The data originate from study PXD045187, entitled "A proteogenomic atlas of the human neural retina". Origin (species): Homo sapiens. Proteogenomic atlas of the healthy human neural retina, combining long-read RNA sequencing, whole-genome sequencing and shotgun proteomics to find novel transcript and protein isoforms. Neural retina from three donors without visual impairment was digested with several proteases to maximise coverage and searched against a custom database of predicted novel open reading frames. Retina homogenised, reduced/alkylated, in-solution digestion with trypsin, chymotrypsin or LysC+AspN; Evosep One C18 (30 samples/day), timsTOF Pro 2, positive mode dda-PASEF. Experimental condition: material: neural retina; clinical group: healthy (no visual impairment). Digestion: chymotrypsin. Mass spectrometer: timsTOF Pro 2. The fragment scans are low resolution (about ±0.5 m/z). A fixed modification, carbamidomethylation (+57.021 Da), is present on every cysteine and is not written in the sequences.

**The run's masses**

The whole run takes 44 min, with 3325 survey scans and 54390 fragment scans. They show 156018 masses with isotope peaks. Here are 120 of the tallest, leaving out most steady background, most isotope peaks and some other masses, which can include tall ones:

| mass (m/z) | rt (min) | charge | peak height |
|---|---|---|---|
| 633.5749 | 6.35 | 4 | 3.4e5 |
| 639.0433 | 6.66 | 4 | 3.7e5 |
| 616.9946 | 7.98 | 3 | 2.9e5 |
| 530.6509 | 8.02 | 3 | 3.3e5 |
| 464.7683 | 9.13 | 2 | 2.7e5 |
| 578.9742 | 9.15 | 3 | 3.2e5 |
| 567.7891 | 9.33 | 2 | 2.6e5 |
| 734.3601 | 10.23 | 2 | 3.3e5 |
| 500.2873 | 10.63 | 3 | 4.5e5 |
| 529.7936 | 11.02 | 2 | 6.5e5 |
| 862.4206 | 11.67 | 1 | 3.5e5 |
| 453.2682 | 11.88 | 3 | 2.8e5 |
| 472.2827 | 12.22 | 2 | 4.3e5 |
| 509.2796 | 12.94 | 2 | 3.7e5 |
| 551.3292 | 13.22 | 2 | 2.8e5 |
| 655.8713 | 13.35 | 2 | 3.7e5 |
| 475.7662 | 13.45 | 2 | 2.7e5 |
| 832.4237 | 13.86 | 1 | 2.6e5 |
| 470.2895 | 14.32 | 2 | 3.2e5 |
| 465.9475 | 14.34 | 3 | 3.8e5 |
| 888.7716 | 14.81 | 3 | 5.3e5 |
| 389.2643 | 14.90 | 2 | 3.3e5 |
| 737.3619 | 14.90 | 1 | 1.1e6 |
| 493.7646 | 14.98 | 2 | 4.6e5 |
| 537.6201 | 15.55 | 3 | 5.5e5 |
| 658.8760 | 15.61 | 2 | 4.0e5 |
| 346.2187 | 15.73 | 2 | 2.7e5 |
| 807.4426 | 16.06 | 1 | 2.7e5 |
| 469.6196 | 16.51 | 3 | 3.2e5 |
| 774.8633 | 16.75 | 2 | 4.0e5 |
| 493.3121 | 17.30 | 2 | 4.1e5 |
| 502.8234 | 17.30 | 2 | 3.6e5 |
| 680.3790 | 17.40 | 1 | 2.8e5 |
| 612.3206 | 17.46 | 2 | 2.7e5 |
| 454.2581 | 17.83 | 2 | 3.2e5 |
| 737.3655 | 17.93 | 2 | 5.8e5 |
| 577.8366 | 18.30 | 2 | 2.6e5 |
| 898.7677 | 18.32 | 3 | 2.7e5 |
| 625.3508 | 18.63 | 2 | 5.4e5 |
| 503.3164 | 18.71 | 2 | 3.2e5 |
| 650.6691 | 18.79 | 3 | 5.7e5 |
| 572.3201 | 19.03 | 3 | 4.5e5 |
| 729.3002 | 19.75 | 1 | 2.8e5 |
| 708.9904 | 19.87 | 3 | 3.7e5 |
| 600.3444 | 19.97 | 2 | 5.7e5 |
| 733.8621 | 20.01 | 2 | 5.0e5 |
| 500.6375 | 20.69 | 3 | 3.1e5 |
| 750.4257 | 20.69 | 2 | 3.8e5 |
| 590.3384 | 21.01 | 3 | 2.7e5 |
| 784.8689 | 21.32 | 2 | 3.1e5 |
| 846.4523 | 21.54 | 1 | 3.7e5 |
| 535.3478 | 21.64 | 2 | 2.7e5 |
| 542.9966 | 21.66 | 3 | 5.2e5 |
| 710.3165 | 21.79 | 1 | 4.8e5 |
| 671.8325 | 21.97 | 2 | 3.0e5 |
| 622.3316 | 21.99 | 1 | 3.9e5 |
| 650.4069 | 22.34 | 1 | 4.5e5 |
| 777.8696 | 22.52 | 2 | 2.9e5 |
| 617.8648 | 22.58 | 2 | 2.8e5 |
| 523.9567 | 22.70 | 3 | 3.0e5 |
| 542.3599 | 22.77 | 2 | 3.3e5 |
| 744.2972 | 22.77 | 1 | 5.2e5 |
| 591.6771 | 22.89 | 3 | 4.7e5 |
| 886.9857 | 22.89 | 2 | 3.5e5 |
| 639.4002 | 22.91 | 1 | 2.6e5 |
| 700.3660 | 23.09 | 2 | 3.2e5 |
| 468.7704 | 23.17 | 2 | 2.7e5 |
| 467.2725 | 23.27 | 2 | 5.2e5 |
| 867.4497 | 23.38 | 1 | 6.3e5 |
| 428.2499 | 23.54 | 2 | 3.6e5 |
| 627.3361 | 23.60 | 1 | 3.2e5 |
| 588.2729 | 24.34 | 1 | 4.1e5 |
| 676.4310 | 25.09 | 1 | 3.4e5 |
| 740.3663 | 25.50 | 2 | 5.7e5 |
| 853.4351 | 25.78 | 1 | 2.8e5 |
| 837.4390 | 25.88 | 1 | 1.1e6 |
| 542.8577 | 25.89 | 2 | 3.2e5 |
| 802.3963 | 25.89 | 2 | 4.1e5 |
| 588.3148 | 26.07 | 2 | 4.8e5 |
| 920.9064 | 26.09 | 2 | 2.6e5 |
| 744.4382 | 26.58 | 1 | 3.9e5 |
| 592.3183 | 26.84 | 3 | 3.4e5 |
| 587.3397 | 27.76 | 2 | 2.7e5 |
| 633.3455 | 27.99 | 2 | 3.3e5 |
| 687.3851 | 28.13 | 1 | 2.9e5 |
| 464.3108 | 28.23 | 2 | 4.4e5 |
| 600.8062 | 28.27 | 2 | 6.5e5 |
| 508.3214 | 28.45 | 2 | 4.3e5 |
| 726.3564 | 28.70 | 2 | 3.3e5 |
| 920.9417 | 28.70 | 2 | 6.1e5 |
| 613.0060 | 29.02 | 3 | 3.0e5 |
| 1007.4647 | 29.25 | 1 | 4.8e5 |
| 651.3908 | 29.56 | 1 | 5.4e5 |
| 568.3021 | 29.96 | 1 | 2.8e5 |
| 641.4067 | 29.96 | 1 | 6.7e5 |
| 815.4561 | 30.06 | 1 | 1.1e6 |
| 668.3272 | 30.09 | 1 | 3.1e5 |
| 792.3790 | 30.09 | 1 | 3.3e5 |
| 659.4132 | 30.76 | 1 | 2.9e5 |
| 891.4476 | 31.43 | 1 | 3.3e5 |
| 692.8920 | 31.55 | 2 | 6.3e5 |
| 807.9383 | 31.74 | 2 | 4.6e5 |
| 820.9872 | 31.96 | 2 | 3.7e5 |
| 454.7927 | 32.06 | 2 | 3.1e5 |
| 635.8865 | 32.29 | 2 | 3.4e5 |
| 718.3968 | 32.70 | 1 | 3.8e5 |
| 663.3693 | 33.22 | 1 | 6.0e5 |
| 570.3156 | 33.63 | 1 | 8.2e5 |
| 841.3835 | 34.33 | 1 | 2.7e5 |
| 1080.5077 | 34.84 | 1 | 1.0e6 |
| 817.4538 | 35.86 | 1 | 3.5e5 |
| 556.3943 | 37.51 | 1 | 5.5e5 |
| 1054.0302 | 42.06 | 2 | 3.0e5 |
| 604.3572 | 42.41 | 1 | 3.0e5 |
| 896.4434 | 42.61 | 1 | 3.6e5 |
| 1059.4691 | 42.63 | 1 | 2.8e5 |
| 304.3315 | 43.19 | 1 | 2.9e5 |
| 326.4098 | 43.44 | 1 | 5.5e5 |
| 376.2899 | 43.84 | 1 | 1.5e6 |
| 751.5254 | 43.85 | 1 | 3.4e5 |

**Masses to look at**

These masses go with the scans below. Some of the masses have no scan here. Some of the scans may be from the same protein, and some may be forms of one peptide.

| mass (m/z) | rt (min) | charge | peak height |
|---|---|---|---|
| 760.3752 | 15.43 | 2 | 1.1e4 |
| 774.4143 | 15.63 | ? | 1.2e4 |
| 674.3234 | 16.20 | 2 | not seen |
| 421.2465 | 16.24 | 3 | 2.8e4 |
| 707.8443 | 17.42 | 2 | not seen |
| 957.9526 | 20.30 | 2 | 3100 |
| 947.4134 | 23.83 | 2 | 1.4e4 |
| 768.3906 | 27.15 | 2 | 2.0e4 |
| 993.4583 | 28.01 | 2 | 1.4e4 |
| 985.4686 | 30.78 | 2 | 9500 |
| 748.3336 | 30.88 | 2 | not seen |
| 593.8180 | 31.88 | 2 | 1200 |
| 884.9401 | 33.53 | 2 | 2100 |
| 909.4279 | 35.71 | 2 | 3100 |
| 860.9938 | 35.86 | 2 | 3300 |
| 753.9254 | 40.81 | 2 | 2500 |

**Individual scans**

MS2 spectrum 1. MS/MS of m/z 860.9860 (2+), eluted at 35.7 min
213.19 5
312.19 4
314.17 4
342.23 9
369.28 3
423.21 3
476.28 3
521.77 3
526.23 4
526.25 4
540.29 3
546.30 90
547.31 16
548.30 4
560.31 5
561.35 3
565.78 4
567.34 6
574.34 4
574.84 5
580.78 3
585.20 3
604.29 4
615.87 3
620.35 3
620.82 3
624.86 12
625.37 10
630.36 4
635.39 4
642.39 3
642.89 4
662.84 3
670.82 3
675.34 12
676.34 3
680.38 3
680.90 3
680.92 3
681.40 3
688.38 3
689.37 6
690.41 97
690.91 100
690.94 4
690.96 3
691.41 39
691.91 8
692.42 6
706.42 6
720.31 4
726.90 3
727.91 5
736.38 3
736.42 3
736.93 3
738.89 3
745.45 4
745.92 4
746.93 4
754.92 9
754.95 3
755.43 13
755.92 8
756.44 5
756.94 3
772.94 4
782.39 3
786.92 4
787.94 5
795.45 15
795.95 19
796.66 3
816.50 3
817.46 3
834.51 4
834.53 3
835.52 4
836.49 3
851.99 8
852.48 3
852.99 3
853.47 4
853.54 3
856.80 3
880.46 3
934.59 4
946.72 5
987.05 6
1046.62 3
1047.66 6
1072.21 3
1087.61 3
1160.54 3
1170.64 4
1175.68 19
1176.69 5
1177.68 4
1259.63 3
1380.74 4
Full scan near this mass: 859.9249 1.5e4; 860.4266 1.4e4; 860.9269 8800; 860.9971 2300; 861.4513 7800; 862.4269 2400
Labelled peaks:
- y5, 546.30
- y6, 675.34
- y13(2+), 690.41
- y14(2+), 754.92
- b2, 213.19
- b3, 342.23
- b6, 635.39
- b7, 706.42
- b8, 834.51
- b10, 1046.62
- b11, 1175.68
- b7-H2O, 688.38
- b8-H2O, 816.50
- a3, 314.17
- b15(2+) or y15-H2O(2+), 795.45
- y5 M+1, 547.31
- y6 M+1, 676.34
- b11 M+1, 1176.69
Peptide candidates:
1) LVEPPVAKVLEPSETL (99%)
From: Protein SON (SON, P18583)

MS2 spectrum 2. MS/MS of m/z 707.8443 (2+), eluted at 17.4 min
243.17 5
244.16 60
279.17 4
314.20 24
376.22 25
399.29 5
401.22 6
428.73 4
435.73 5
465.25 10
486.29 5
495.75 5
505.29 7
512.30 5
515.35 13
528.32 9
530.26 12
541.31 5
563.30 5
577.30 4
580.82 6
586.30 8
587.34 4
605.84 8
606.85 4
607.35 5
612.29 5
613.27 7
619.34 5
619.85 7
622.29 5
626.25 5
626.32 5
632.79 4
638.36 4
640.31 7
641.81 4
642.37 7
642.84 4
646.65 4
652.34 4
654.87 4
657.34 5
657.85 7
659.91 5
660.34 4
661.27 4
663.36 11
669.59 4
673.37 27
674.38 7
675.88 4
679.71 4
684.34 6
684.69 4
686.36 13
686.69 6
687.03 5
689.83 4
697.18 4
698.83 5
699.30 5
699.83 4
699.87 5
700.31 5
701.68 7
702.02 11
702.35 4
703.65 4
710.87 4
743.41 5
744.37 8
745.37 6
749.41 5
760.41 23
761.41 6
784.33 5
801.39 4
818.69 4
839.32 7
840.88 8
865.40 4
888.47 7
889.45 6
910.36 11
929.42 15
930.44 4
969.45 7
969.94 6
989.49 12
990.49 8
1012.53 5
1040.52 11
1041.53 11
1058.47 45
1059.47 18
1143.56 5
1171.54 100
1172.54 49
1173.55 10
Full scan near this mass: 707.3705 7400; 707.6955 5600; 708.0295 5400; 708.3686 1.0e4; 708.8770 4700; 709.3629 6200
Labelled peaks:
- y9, 1058.47
- y10, 1171.54
- b6, 744.37
- b7, 801.39
- b8(2+), 465.25
- b10(2+), 586.30
- b7-NH3, 784.33
- y2 or b2, 244.16
- y8 or b8, 929.42
- b9-H2O or y9-H2O, 1040.52
- b9-NH3 or y9-NH3, 1041.53
- y9 M+1, 1059.47
- y10 M+1, 1172.54
Peptide candidates:
1) RSLEEEGQELPQ (40%)
2) DIM(ox)EANLPSPSPK (15%)
The fragments do not clearly separate these candidates.
From: Nestin (NES, P48681), if the peptide is right

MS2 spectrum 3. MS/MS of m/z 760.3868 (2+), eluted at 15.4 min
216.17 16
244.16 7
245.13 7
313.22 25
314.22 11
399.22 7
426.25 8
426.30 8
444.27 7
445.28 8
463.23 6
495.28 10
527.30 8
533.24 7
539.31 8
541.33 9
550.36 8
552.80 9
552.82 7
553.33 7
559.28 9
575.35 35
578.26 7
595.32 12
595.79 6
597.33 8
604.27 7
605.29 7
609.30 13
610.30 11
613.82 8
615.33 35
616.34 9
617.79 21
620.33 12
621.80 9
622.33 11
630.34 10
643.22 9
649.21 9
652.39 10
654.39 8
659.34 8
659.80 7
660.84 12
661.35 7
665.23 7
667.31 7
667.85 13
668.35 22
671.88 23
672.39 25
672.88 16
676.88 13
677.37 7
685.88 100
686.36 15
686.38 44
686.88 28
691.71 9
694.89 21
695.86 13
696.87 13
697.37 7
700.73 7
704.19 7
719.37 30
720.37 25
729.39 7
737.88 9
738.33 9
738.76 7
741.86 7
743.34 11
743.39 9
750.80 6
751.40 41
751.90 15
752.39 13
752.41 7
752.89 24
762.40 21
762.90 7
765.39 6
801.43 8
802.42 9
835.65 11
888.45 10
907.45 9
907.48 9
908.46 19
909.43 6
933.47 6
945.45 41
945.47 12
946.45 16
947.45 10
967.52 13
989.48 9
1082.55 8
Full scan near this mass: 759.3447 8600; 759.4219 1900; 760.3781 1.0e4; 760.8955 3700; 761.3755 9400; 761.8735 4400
Labelled peaks:
- y5, 575.35
- y6, 704.19
- y7, 801.43
- y8, 888.45
- y9, 989.48
- y9(2+), 495.28
- b2, 216.17
- b4, 444.27
- b7, 719.37
- b9, 945.45
- b13(2+), 685.88
- b4-H2O, 426.30
- b6-NH3, 615.33
- a6, 604.27
- p-H2O(2+), 751.40
- b6-NH3 M+1, 616.34
Peptide candidates:
1) KSVESTSPEPSKIM (99%)
From: Protein SON (SON, P18583)

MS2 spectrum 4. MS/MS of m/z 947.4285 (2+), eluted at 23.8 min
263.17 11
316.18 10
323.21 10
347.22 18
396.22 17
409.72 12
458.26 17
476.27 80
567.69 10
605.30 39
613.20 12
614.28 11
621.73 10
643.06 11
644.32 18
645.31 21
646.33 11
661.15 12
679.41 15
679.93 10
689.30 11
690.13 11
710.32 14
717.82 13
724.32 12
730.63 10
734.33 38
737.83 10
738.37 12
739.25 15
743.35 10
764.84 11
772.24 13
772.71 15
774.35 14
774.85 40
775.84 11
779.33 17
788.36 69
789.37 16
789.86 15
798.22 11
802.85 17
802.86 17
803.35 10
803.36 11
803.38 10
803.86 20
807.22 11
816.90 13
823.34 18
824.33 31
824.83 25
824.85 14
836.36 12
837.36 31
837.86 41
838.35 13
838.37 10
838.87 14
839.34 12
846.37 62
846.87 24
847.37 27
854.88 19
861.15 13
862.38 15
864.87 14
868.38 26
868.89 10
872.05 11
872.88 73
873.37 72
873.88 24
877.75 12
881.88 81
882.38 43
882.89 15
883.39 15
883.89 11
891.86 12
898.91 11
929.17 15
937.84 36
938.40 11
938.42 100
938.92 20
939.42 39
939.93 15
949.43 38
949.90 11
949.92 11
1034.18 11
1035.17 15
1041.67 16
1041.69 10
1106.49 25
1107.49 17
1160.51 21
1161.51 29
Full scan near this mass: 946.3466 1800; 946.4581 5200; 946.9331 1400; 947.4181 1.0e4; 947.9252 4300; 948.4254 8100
Labelled peaks:
- y4, 347.22
- y5, 476.27
- y6, 605.30
- y7, 734.33
- y8, 862.38
- y10, 1106.49
- b3, 316.18
- b6, 644.32
- b8, 788.36
- b11, 1160.51
- b16(2+), 846.37
- b17(2+), 881.88
- y5-H2O, 458.26
- b9-NH3, 868.38
- p-H2O(2+), 938.42
- b8 M+1, 789.37
- y10 M+1, 1107.49
Peptide candidates:
1) VSEGDRGSPFQEEEGSAL (99%)
From: Nestin (NES, P48681)

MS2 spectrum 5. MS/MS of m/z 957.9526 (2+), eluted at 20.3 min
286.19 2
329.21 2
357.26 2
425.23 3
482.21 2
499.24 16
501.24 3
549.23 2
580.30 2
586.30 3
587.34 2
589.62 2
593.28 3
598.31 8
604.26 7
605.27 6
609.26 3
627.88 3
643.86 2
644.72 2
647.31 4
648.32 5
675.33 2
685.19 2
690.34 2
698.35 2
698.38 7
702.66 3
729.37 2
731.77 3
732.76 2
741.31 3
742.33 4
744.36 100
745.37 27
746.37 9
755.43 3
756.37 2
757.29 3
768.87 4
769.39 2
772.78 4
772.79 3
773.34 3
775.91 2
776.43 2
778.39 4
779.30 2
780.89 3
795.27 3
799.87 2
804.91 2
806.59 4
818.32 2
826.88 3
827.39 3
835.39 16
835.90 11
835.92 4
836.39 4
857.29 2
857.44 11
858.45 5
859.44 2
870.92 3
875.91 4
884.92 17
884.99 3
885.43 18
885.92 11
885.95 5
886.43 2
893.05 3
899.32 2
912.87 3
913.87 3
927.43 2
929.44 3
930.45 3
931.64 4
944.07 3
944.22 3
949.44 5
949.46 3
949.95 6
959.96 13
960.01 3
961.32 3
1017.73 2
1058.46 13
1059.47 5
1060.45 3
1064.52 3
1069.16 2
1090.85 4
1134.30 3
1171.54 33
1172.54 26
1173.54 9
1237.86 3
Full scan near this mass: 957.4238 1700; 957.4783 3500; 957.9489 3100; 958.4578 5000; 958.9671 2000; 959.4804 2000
Labelled peaks:
- y6, 647.31
- y8, 857.44
- y11, 1171.54
- b3, 357.26
- b8, 929.44
- b9, 1058.46
- b15(2+), 835.39
- b16(2+), 884.92
- y5-H2O, 501.24
- b5-NH3, 598.31
- a3, 329.21
- a7, 773.34
- y7 or b6, 744.36
- y8 M+1, 858.45
- b9 M+1, 1059.47
- y11 M+1, 1172.54
Peptide candidates:
1) RSLEEEGQELPQSADVQ (99%)
From: Nestin (NES, P48681)

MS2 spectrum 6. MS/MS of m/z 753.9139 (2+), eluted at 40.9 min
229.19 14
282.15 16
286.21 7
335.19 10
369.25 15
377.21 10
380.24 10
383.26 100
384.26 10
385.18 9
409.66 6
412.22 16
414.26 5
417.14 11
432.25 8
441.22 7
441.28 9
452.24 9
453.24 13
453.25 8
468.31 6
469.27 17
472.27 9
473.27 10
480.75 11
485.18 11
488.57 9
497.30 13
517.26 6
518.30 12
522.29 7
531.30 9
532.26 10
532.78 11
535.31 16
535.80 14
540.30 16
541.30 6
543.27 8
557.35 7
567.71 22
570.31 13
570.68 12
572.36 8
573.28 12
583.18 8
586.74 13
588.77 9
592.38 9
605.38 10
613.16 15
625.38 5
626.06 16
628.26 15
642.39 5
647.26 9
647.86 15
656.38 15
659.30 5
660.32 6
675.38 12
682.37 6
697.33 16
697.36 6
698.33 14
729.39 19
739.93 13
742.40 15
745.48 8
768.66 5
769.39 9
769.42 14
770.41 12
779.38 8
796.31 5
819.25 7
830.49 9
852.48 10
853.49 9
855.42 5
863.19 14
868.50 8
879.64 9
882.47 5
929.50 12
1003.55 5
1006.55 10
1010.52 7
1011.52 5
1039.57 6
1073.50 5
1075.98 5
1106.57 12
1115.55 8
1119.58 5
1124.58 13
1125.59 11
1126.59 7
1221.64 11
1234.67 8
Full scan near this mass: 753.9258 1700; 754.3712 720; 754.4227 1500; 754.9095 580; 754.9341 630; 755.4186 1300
Labelled peaks:
- y2, 229.19
- y3, 286.21
- y4, 383.26
- y6, 625.38
- y13, 1234.67
- b5, 469.27
- b6, 540.30
- b9, 769.42
- b10, 882.47
- b11, 1011.52
- b12, 1124.58
- b13, 1221.64
- y12-H2O, 1119.58
- b5-NH3, 452.24
- b6-H2O, 522.29
- b12-H2O, 1106.57
- a5, 441.28
- y4 M+1, 384.26
- b6 M+1, 541.30
- b12 M+1, 1125.59
Peptide candidates:
1) SGQPVATGALELPGPL (99%)
From: Protein SON (SON, P18583)

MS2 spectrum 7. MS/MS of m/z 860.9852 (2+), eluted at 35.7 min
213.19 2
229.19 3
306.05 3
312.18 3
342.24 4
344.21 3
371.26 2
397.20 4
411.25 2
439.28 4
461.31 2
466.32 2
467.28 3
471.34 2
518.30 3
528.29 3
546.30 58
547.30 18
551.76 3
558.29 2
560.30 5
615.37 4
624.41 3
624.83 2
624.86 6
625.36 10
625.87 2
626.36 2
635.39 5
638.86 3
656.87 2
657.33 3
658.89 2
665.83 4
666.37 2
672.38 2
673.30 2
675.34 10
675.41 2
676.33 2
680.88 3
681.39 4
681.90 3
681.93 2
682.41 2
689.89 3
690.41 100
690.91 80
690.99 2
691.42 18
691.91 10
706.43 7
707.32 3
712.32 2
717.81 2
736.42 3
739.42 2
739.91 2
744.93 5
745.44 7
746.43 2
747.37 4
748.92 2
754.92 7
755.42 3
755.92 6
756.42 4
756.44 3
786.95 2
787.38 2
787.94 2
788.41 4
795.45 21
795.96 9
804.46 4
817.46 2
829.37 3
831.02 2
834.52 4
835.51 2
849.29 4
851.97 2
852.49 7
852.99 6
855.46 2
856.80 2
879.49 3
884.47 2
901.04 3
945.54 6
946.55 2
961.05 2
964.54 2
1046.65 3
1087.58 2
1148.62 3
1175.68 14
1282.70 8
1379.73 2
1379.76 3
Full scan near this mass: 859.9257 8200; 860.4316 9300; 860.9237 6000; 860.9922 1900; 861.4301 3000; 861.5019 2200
The same precursor as scan 1 and at about the same time. Shared peaks include scan 1's b6, b7, b8, b10, b11, y5, y6 and y13(2+).
Labelled peaks:
- y5, 546.30
- y6, 675.34
- y7, 788.41
- y12, 1282.70
- y13, 1379.76
- y13(2+), 690.41
- b2, 213.19
- b3, 342.24
- b4, 439.28
- b6, 635.39
- b7, 706.43
- b8, 834.52
- b10, 1046.65
- b11, 1175.68
- y3-H2O, 344.21
- y5-H2O, 528.29
- y6-H2O, 657.33
- b5-H2O, 518.30
- b8-NH3, 817.46
- a4, 411.25
- b15(2+) or y15-H2O(2+), 795.45
- y5 M+1, 547.30
- b7 M+1, 707.32
- b8 M+1, 835.51
Peptide candidates:
1) LVEPPVAKVLEPSETL (99%)
From: Protein SON (SON, P18583)

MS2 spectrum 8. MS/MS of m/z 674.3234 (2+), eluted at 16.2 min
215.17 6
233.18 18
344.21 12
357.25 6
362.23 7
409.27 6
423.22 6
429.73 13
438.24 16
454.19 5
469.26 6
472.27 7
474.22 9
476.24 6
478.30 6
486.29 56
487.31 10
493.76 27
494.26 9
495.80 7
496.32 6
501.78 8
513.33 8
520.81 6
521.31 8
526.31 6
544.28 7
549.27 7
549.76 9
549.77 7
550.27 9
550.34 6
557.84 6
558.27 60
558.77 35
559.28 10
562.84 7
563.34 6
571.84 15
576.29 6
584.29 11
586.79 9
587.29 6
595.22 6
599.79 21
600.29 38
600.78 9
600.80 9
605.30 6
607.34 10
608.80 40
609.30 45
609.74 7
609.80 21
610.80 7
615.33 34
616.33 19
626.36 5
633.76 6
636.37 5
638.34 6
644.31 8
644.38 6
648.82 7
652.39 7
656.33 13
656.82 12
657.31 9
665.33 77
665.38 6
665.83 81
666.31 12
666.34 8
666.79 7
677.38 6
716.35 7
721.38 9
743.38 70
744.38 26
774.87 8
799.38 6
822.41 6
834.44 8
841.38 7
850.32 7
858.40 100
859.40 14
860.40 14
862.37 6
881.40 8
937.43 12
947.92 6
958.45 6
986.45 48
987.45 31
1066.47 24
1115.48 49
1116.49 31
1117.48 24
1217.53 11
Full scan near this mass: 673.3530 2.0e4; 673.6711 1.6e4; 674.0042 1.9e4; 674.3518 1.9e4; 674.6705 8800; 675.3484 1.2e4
Labelled peaks:
- y2, 233.18
- y3, 362.23
- y5, 605.30
- y7, 862.37
- b3, 357.25
- b4, 486.29
- b5, 615.33
- b6, 743.38
- b7, 858.40
- b7(2+), 429.73
- b8, 986.45
- b8(2+), 493.76
- b9, 1115.48
- b9(2+), 558.27
- b10(2+), 608.80
- y2-H2O, 215.17
- y3-H2O, 344.21
- y4-H2O, 472.27
- y6-NH3, 716.35
- b4-NH3, 469.26
- b7-NH3, 841.38
- a8, 958.45
- p-H2O(2+), 665.33
- b4 M+1, 487.31
- b6 M+1, 744.38
- b7 M+1, 859.40
- b8 M+1, 987.45
- b9 M+1, 1116.49
Peptide candidates:
1) RSLEEQDQETL (99%)
From: Nestin (NES, P48681)

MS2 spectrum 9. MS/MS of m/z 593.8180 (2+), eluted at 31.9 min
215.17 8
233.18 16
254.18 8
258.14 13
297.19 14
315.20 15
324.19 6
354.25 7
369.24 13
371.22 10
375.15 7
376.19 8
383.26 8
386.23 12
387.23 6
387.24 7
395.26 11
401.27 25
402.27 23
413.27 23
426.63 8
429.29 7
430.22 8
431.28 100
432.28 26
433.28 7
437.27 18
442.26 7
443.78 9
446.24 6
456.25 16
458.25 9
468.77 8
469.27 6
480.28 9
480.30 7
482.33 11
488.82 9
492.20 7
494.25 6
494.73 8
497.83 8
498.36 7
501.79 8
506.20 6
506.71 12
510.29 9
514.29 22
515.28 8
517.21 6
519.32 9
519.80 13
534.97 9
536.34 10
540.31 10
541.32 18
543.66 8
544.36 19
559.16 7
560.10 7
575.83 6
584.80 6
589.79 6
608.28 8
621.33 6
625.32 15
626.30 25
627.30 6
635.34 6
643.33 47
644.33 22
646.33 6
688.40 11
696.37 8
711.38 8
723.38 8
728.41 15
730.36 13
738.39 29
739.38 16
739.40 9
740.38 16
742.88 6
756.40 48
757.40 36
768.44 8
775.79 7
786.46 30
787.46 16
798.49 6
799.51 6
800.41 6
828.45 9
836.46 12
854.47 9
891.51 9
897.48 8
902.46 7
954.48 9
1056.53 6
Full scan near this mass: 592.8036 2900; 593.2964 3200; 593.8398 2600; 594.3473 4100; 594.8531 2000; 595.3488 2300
Labelled peaks:
- y2, 233.18
- y4, 431.28
- y5, 544.36
- b3, 315.20
- b4, 386.23
- b5, 514.29
- b6, 643.33
- b7, 756.40
- b9, 954.48
- y2-H2O, 215.17
- y4-H2O, 413.27
- y8-H2O, 854.47
- b3-H2O, 297.19
- b4-NH3, 369.24
- b6-H2O, 625.32
- b6-NH3, 626.30
- b7-H2O, 738.39
- b8-NH3, 836.46
- p-H2O(2+), 584.80
- y4 M+1, 432.28
- b5 M+1, 515.28
- b6-NH3 M+1, 627.30
- b6 M+1, 644.33
Peptide candidates:
1) NTVAQELPTTL (99%)
From: Protein SON (SON, P18583)

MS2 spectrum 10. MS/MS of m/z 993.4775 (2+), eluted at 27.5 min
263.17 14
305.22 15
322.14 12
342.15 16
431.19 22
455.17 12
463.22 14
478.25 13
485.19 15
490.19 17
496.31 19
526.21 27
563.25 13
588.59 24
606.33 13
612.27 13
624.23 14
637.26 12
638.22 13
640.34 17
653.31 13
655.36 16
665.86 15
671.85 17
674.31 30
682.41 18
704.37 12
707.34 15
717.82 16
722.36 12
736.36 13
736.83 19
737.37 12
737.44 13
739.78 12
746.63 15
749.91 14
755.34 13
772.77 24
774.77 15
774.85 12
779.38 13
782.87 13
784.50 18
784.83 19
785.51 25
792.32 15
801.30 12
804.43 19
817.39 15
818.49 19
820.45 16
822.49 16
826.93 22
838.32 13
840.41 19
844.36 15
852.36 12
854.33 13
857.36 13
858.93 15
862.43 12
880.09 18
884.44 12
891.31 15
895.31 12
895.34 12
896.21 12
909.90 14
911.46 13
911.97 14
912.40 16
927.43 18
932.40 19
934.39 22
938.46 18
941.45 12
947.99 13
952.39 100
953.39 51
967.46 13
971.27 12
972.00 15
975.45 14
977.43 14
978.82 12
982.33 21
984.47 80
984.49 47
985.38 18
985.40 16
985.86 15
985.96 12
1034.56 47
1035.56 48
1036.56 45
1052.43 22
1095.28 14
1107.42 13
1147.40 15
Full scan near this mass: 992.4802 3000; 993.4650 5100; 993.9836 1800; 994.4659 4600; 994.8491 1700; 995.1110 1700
Labelled peaks:
- y4, 455.17
- y5, 526.21
- y9, 952.39
- b4, 496.31
- b5, 624.23
- b7, 820.45
- b9, 1034.56
- b12(2+), 674.31
- b4-H2O, 478.25
- b5-H2O, 606.33
- b6-NH3, 704.37
- p-H2O(2+), 984.47
- y9 M+1, 953.39
Peptide candidates:
1) RLPEQPVDVPSEIADSSM(ox) (70%)
From: Protein SON (SON, P18583), if the peptide is right

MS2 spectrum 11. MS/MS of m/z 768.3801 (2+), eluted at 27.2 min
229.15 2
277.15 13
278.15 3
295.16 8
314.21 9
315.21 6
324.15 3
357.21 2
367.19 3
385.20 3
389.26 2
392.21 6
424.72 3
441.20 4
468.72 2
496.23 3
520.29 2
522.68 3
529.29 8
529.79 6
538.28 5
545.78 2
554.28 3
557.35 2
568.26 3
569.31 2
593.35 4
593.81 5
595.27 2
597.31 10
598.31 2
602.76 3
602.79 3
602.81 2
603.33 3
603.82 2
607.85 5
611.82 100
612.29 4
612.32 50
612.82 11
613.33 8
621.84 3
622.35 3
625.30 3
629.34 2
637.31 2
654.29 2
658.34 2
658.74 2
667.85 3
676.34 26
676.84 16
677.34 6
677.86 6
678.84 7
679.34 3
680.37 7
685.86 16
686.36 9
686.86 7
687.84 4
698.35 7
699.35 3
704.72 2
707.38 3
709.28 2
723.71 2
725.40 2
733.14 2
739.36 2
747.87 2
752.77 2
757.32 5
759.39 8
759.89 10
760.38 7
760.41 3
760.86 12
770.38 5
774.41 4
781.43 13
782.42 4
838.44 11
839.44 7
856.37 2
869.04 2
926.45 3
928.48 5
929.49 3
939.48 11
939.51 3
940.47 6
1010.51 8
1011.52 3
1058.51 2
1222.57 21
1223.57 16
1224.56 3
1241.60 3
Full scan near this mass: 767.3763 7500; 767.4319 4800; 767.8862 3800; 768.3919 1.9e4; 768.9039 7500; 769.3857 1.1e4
Labelled peaks:
- y2, 295.16
- y5, 593.35
- y7, 781.43
- y8, 838.44
- y9, 939.48
- y10, 1010.51
- y12, 1222.57
- y12(2+), 611.82
- y13(2+), 676.34
- b3, 314.21
- b6, 597.31
- b7, 698.35
- b9, 856.37
- b13, 1241.60
- b14(2+), 685.86
- y2-H2O, 277.15
- p-H2O(2+), 759.39
- b6 M+1, 598.31
- b7 M+1, 699.35
- y7 M+1, 782.42
- y8 M+1, 839.44
- y10 M+1, 1011.52
- y12 M+1, 1223.57
Peptide candidates:
1) ALEPDATGTSKGIEF (99%)
From: Protein SON (SON, P18583)

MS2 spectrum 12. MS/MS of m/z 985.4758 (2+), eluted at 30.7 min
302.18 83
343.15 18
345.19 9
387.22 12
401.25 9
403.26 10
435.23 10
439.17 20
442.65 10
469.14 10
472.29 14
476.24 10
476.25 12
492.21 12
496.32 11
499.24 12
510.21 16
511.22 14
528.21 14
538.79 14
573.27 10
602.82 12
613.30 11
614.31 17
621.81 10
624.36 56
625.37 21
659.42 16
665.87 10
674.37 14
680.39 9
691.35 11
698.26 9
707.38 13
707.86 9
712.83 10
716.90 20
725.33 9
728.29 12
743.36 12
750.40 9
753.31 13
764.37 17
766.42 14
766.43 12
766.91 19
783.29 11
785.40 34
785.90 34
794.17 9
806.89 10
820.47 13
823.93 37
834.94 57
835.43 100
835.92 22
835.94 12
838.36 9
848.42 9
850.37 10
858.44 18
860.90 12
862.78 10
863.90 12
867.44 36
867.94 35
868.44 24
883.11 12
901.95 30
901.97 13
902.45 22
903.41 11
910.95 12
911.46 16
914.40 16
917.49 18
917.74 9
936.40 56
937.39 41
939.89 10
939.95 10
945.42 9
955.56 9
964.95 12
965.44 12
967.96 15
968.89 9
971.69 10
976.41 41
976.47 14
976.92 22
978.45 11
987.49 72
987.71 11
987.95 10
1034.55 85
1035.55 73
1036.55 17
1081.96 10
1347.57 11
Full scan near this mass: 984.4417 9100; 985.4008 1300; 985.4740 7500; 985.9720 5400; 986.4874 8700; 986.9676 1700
Labelled peaks:
- y4, 439.17
- y5, 510.21
- y9, 936.40
- b4, 496.32
- b5, 624.36
- b7, 820.47
- b9, 1034.55
- b15(2+), 823.93
- b16(2+), 867.44
- y5-H2O, 492.21
- b8-H2O, 917.49
- p-H2O(2+), 976.41
- b5 M+1, 625.37
- y9 M+1, 937.39
Peptide candidates:
1) RLPEQPVDVPSEIADSSM (99%)
From: Protein SON (SON, P18583)

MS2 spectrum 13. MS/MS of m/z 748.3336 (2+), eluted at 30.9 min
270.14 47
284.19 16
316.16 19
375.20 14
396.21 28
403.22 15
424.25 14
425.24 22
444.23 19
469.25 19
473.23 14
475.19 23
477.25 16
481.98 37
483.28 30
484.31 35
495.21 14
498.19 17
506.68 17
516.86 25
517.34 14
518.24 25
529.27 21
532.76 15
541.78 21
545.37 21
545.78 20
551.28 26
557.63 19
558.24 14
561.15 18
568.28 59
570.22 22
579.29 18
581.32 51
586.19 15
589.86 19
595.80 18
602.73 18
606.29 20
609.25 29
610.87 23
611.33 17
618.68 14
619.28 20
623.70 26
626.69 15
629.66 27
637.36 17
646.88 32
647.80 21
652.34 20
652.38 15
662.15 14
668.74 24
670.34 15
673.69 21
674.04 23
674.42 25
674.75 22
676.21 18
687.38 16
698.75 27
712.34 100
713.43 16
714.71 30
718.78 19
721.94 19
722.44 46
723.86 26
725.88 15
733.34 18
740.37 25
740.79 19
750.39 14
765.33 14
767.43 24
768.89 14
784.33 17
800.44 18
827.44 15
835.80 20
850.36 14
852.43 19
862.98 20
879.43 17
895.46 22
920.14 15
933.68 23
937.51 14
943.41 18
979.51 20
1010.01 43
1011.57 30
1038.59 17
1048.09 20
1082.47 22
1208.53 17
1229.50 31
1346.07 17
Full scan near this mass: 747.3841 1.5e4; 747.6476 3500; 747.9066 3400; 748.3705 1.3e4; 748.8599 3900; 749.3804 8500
Labelled peaks:
- y3, 396.21
- y5, 568.28
- y7, 784.33
- y11, 1208.53
- b6, 581.32
- b7, 712.34
- b12, 1229.50
- b3-H2O, 270.14
- b11-H2O, 1082.47
- b7 M+1, 713.43
Peptide candidates:
1) ASEPPVMSETAETF (90%)
From: Protein SON (SON, P18583)

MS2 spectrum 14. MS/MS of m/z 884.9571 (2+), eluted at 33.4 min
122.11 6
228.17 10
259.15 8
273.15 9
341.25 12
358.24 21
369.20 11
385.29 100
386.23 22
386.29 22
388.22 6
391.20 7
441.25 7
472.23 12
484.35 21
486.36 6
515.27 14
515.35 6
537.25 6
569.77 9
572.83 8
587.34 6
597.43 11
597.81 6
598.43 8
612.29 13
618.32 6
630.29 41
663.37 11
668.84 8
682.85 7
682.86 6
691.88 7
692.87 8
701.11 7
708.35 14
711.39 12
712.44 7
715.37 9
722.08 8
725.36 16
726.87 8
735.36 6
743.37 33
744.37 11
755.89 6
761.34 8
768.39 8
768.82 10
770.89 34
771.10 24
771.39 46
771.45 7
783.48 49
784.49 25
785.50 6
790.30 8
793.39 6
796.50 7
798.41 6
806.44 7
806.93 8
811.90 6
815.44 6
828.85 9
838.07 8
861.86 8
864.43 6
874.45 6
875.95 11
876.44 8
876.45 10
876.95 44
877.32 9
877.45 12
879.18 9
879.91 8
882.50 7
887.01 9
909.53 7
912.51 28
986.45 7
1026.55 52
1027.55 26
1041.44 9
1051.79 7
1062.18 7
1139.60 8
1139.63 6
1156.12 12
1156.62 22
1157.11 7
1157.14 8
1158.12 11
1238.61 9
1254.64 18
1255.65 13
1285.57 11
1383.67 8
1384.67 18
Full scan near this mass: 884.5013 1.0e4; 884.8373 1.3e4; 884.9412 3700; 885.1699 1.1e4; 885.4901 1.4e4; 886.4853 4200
Labelled peaks:
- y3, 385.29
- y4, 484.35
- y5, 597.43
- y6, 712.44
- y7, 783.48
- y8, 912.51
- y9, 1026.55
- y10, 1139.60
- y11, 1254.64
- y12, 1383.67
- b3, 273.15
- b4, 386.23
- b5, 515.27
- b6, 630.29
- b7, 743.37
- b9, 986.45
- b12, 1285.57
- b13, 1384.67
- b14(2+), 770.89
- b4-NH3, 369.20
- b6-H2O, 612.29
- b7-H2O, 725.36
- a4, 358.24
- a7, 715.37
- p-H2O(2+), 875.95
- b7 M+1, 744.37
- y7 M+1, 784.49
- y9 M+1, 1027.55
- y11 M+1, 1255.65
Peptide candidates:
1) SANIEDINEADLVRPL (99%)
From: Protein SON (SON, P18583)

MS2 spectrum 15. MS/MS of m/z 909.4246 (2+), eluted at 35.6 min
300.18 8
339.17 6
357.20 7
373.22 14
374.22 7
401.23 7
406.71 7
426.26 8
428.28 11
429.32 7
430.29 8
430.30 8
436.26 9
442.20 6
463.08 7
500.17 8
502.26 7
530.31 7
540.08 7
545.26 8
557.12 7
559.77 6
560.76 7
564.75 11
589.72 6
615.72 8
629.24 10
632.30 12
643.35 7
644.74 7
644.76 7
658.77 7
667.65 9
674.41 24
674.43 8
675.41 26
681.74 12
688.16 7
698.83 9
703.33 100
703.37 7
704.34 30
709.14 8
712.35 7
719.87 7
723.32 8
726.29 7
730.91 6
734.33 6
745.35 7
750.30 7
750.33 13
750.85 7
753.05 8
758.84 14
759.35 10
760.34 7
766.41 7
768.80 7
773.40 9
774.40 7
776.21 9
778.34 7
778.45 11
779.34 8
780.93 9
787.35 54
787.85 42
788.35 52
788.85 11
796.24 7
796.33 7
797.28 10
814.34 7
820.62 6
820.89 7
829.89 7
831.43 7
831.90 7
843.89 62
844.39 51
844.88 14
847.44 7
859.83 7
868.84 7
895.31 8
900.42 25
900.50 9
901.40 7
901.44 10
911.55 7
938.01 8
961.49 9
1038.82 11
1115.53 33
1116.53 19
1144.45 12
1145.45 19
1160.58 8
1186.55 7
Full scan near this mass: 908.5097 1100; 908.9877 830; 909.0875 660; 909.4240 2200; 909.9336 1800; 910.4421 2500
Labelled peaks:
- y4, 430.29
- y6, 674.41
- y9, 961.49
- y11, 1115.53
- y12, 1186.55
- b5, 632.30
- b6, 703.33
- b11, 1144.45
- b14(2+), 758.84
- b15(2+), 787.35
- b16(2+), 843.89
- a6, 675.41
- p-H2O(2+), 900.42
- y11 M+1, 1116.53
Peptide candidates:
1) RVSCEAPGDGDPFQGLL (99%)
From: EKC/KEOPS complex subunit GON7 (GON7, Q9BXV9)

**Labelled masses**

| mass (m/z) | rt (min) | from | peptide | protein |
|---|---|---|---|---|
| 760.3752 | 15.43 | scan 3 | KSVESTSPEPSKIM | SON |
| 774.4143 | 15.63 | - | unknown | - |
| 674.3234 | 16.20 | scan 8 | RSLEEQDQETL | NES |
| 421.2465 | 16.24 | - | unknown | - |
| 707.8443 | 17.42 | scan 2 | RSLEEEGQELPQ (only a guess) | NES, if the peptide is right |
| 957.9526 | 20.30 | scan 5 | RSLEEEGQELPQSADVQ | NES |
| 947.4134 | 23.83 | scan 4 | VSEGDRGSPFQEEEGSAL | NES |
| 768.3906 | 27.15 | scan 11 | ALEPDATGTSKGIEF | SON |
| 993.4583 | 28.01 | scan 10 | RLPEQPVDVPSEIADSSM(ox) (uncertain) | SON, if the peptide is right |
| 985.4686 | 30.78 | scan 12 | RLPEQPVDVPSEIADSSM | SON |
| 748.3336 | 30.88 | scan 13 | ASEPPVMSETAETF | SON |
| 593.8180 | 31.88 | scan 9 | NTVAQELPTTL | SON |
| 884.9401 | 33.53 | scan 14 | SANIEDINEADLVRPL | SON |
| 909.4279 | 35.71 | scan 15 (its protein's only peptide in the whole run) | RVSCEAPGDGDPFQGLL | GON7 (rests on one peptide) |
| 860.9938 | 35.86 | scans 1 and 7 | LVEPPVAKVLEPSETL | SON |
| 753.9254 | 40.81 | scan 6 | SGQPVATGALELPGPL | SON |

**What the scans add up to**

- Scans 1, 3, 6, 7, 9, 11, 12, 13 and 14: 8 peptides of Protein SON (SON, P18583). These scans cover residues 277-306, 338-355, 585-600, 685-695, 1299-1312, 1600-1614 and 1722-1737 of its 2426 residues. Scan 10 may belong here too.
- Scans 4, 5 and 8: 3 peptides of Nestin (NES, P48681). These scans cover residues 745-755, 933-949 and 1570-1587 of its 1621 residues. Scan 2 may belong here too.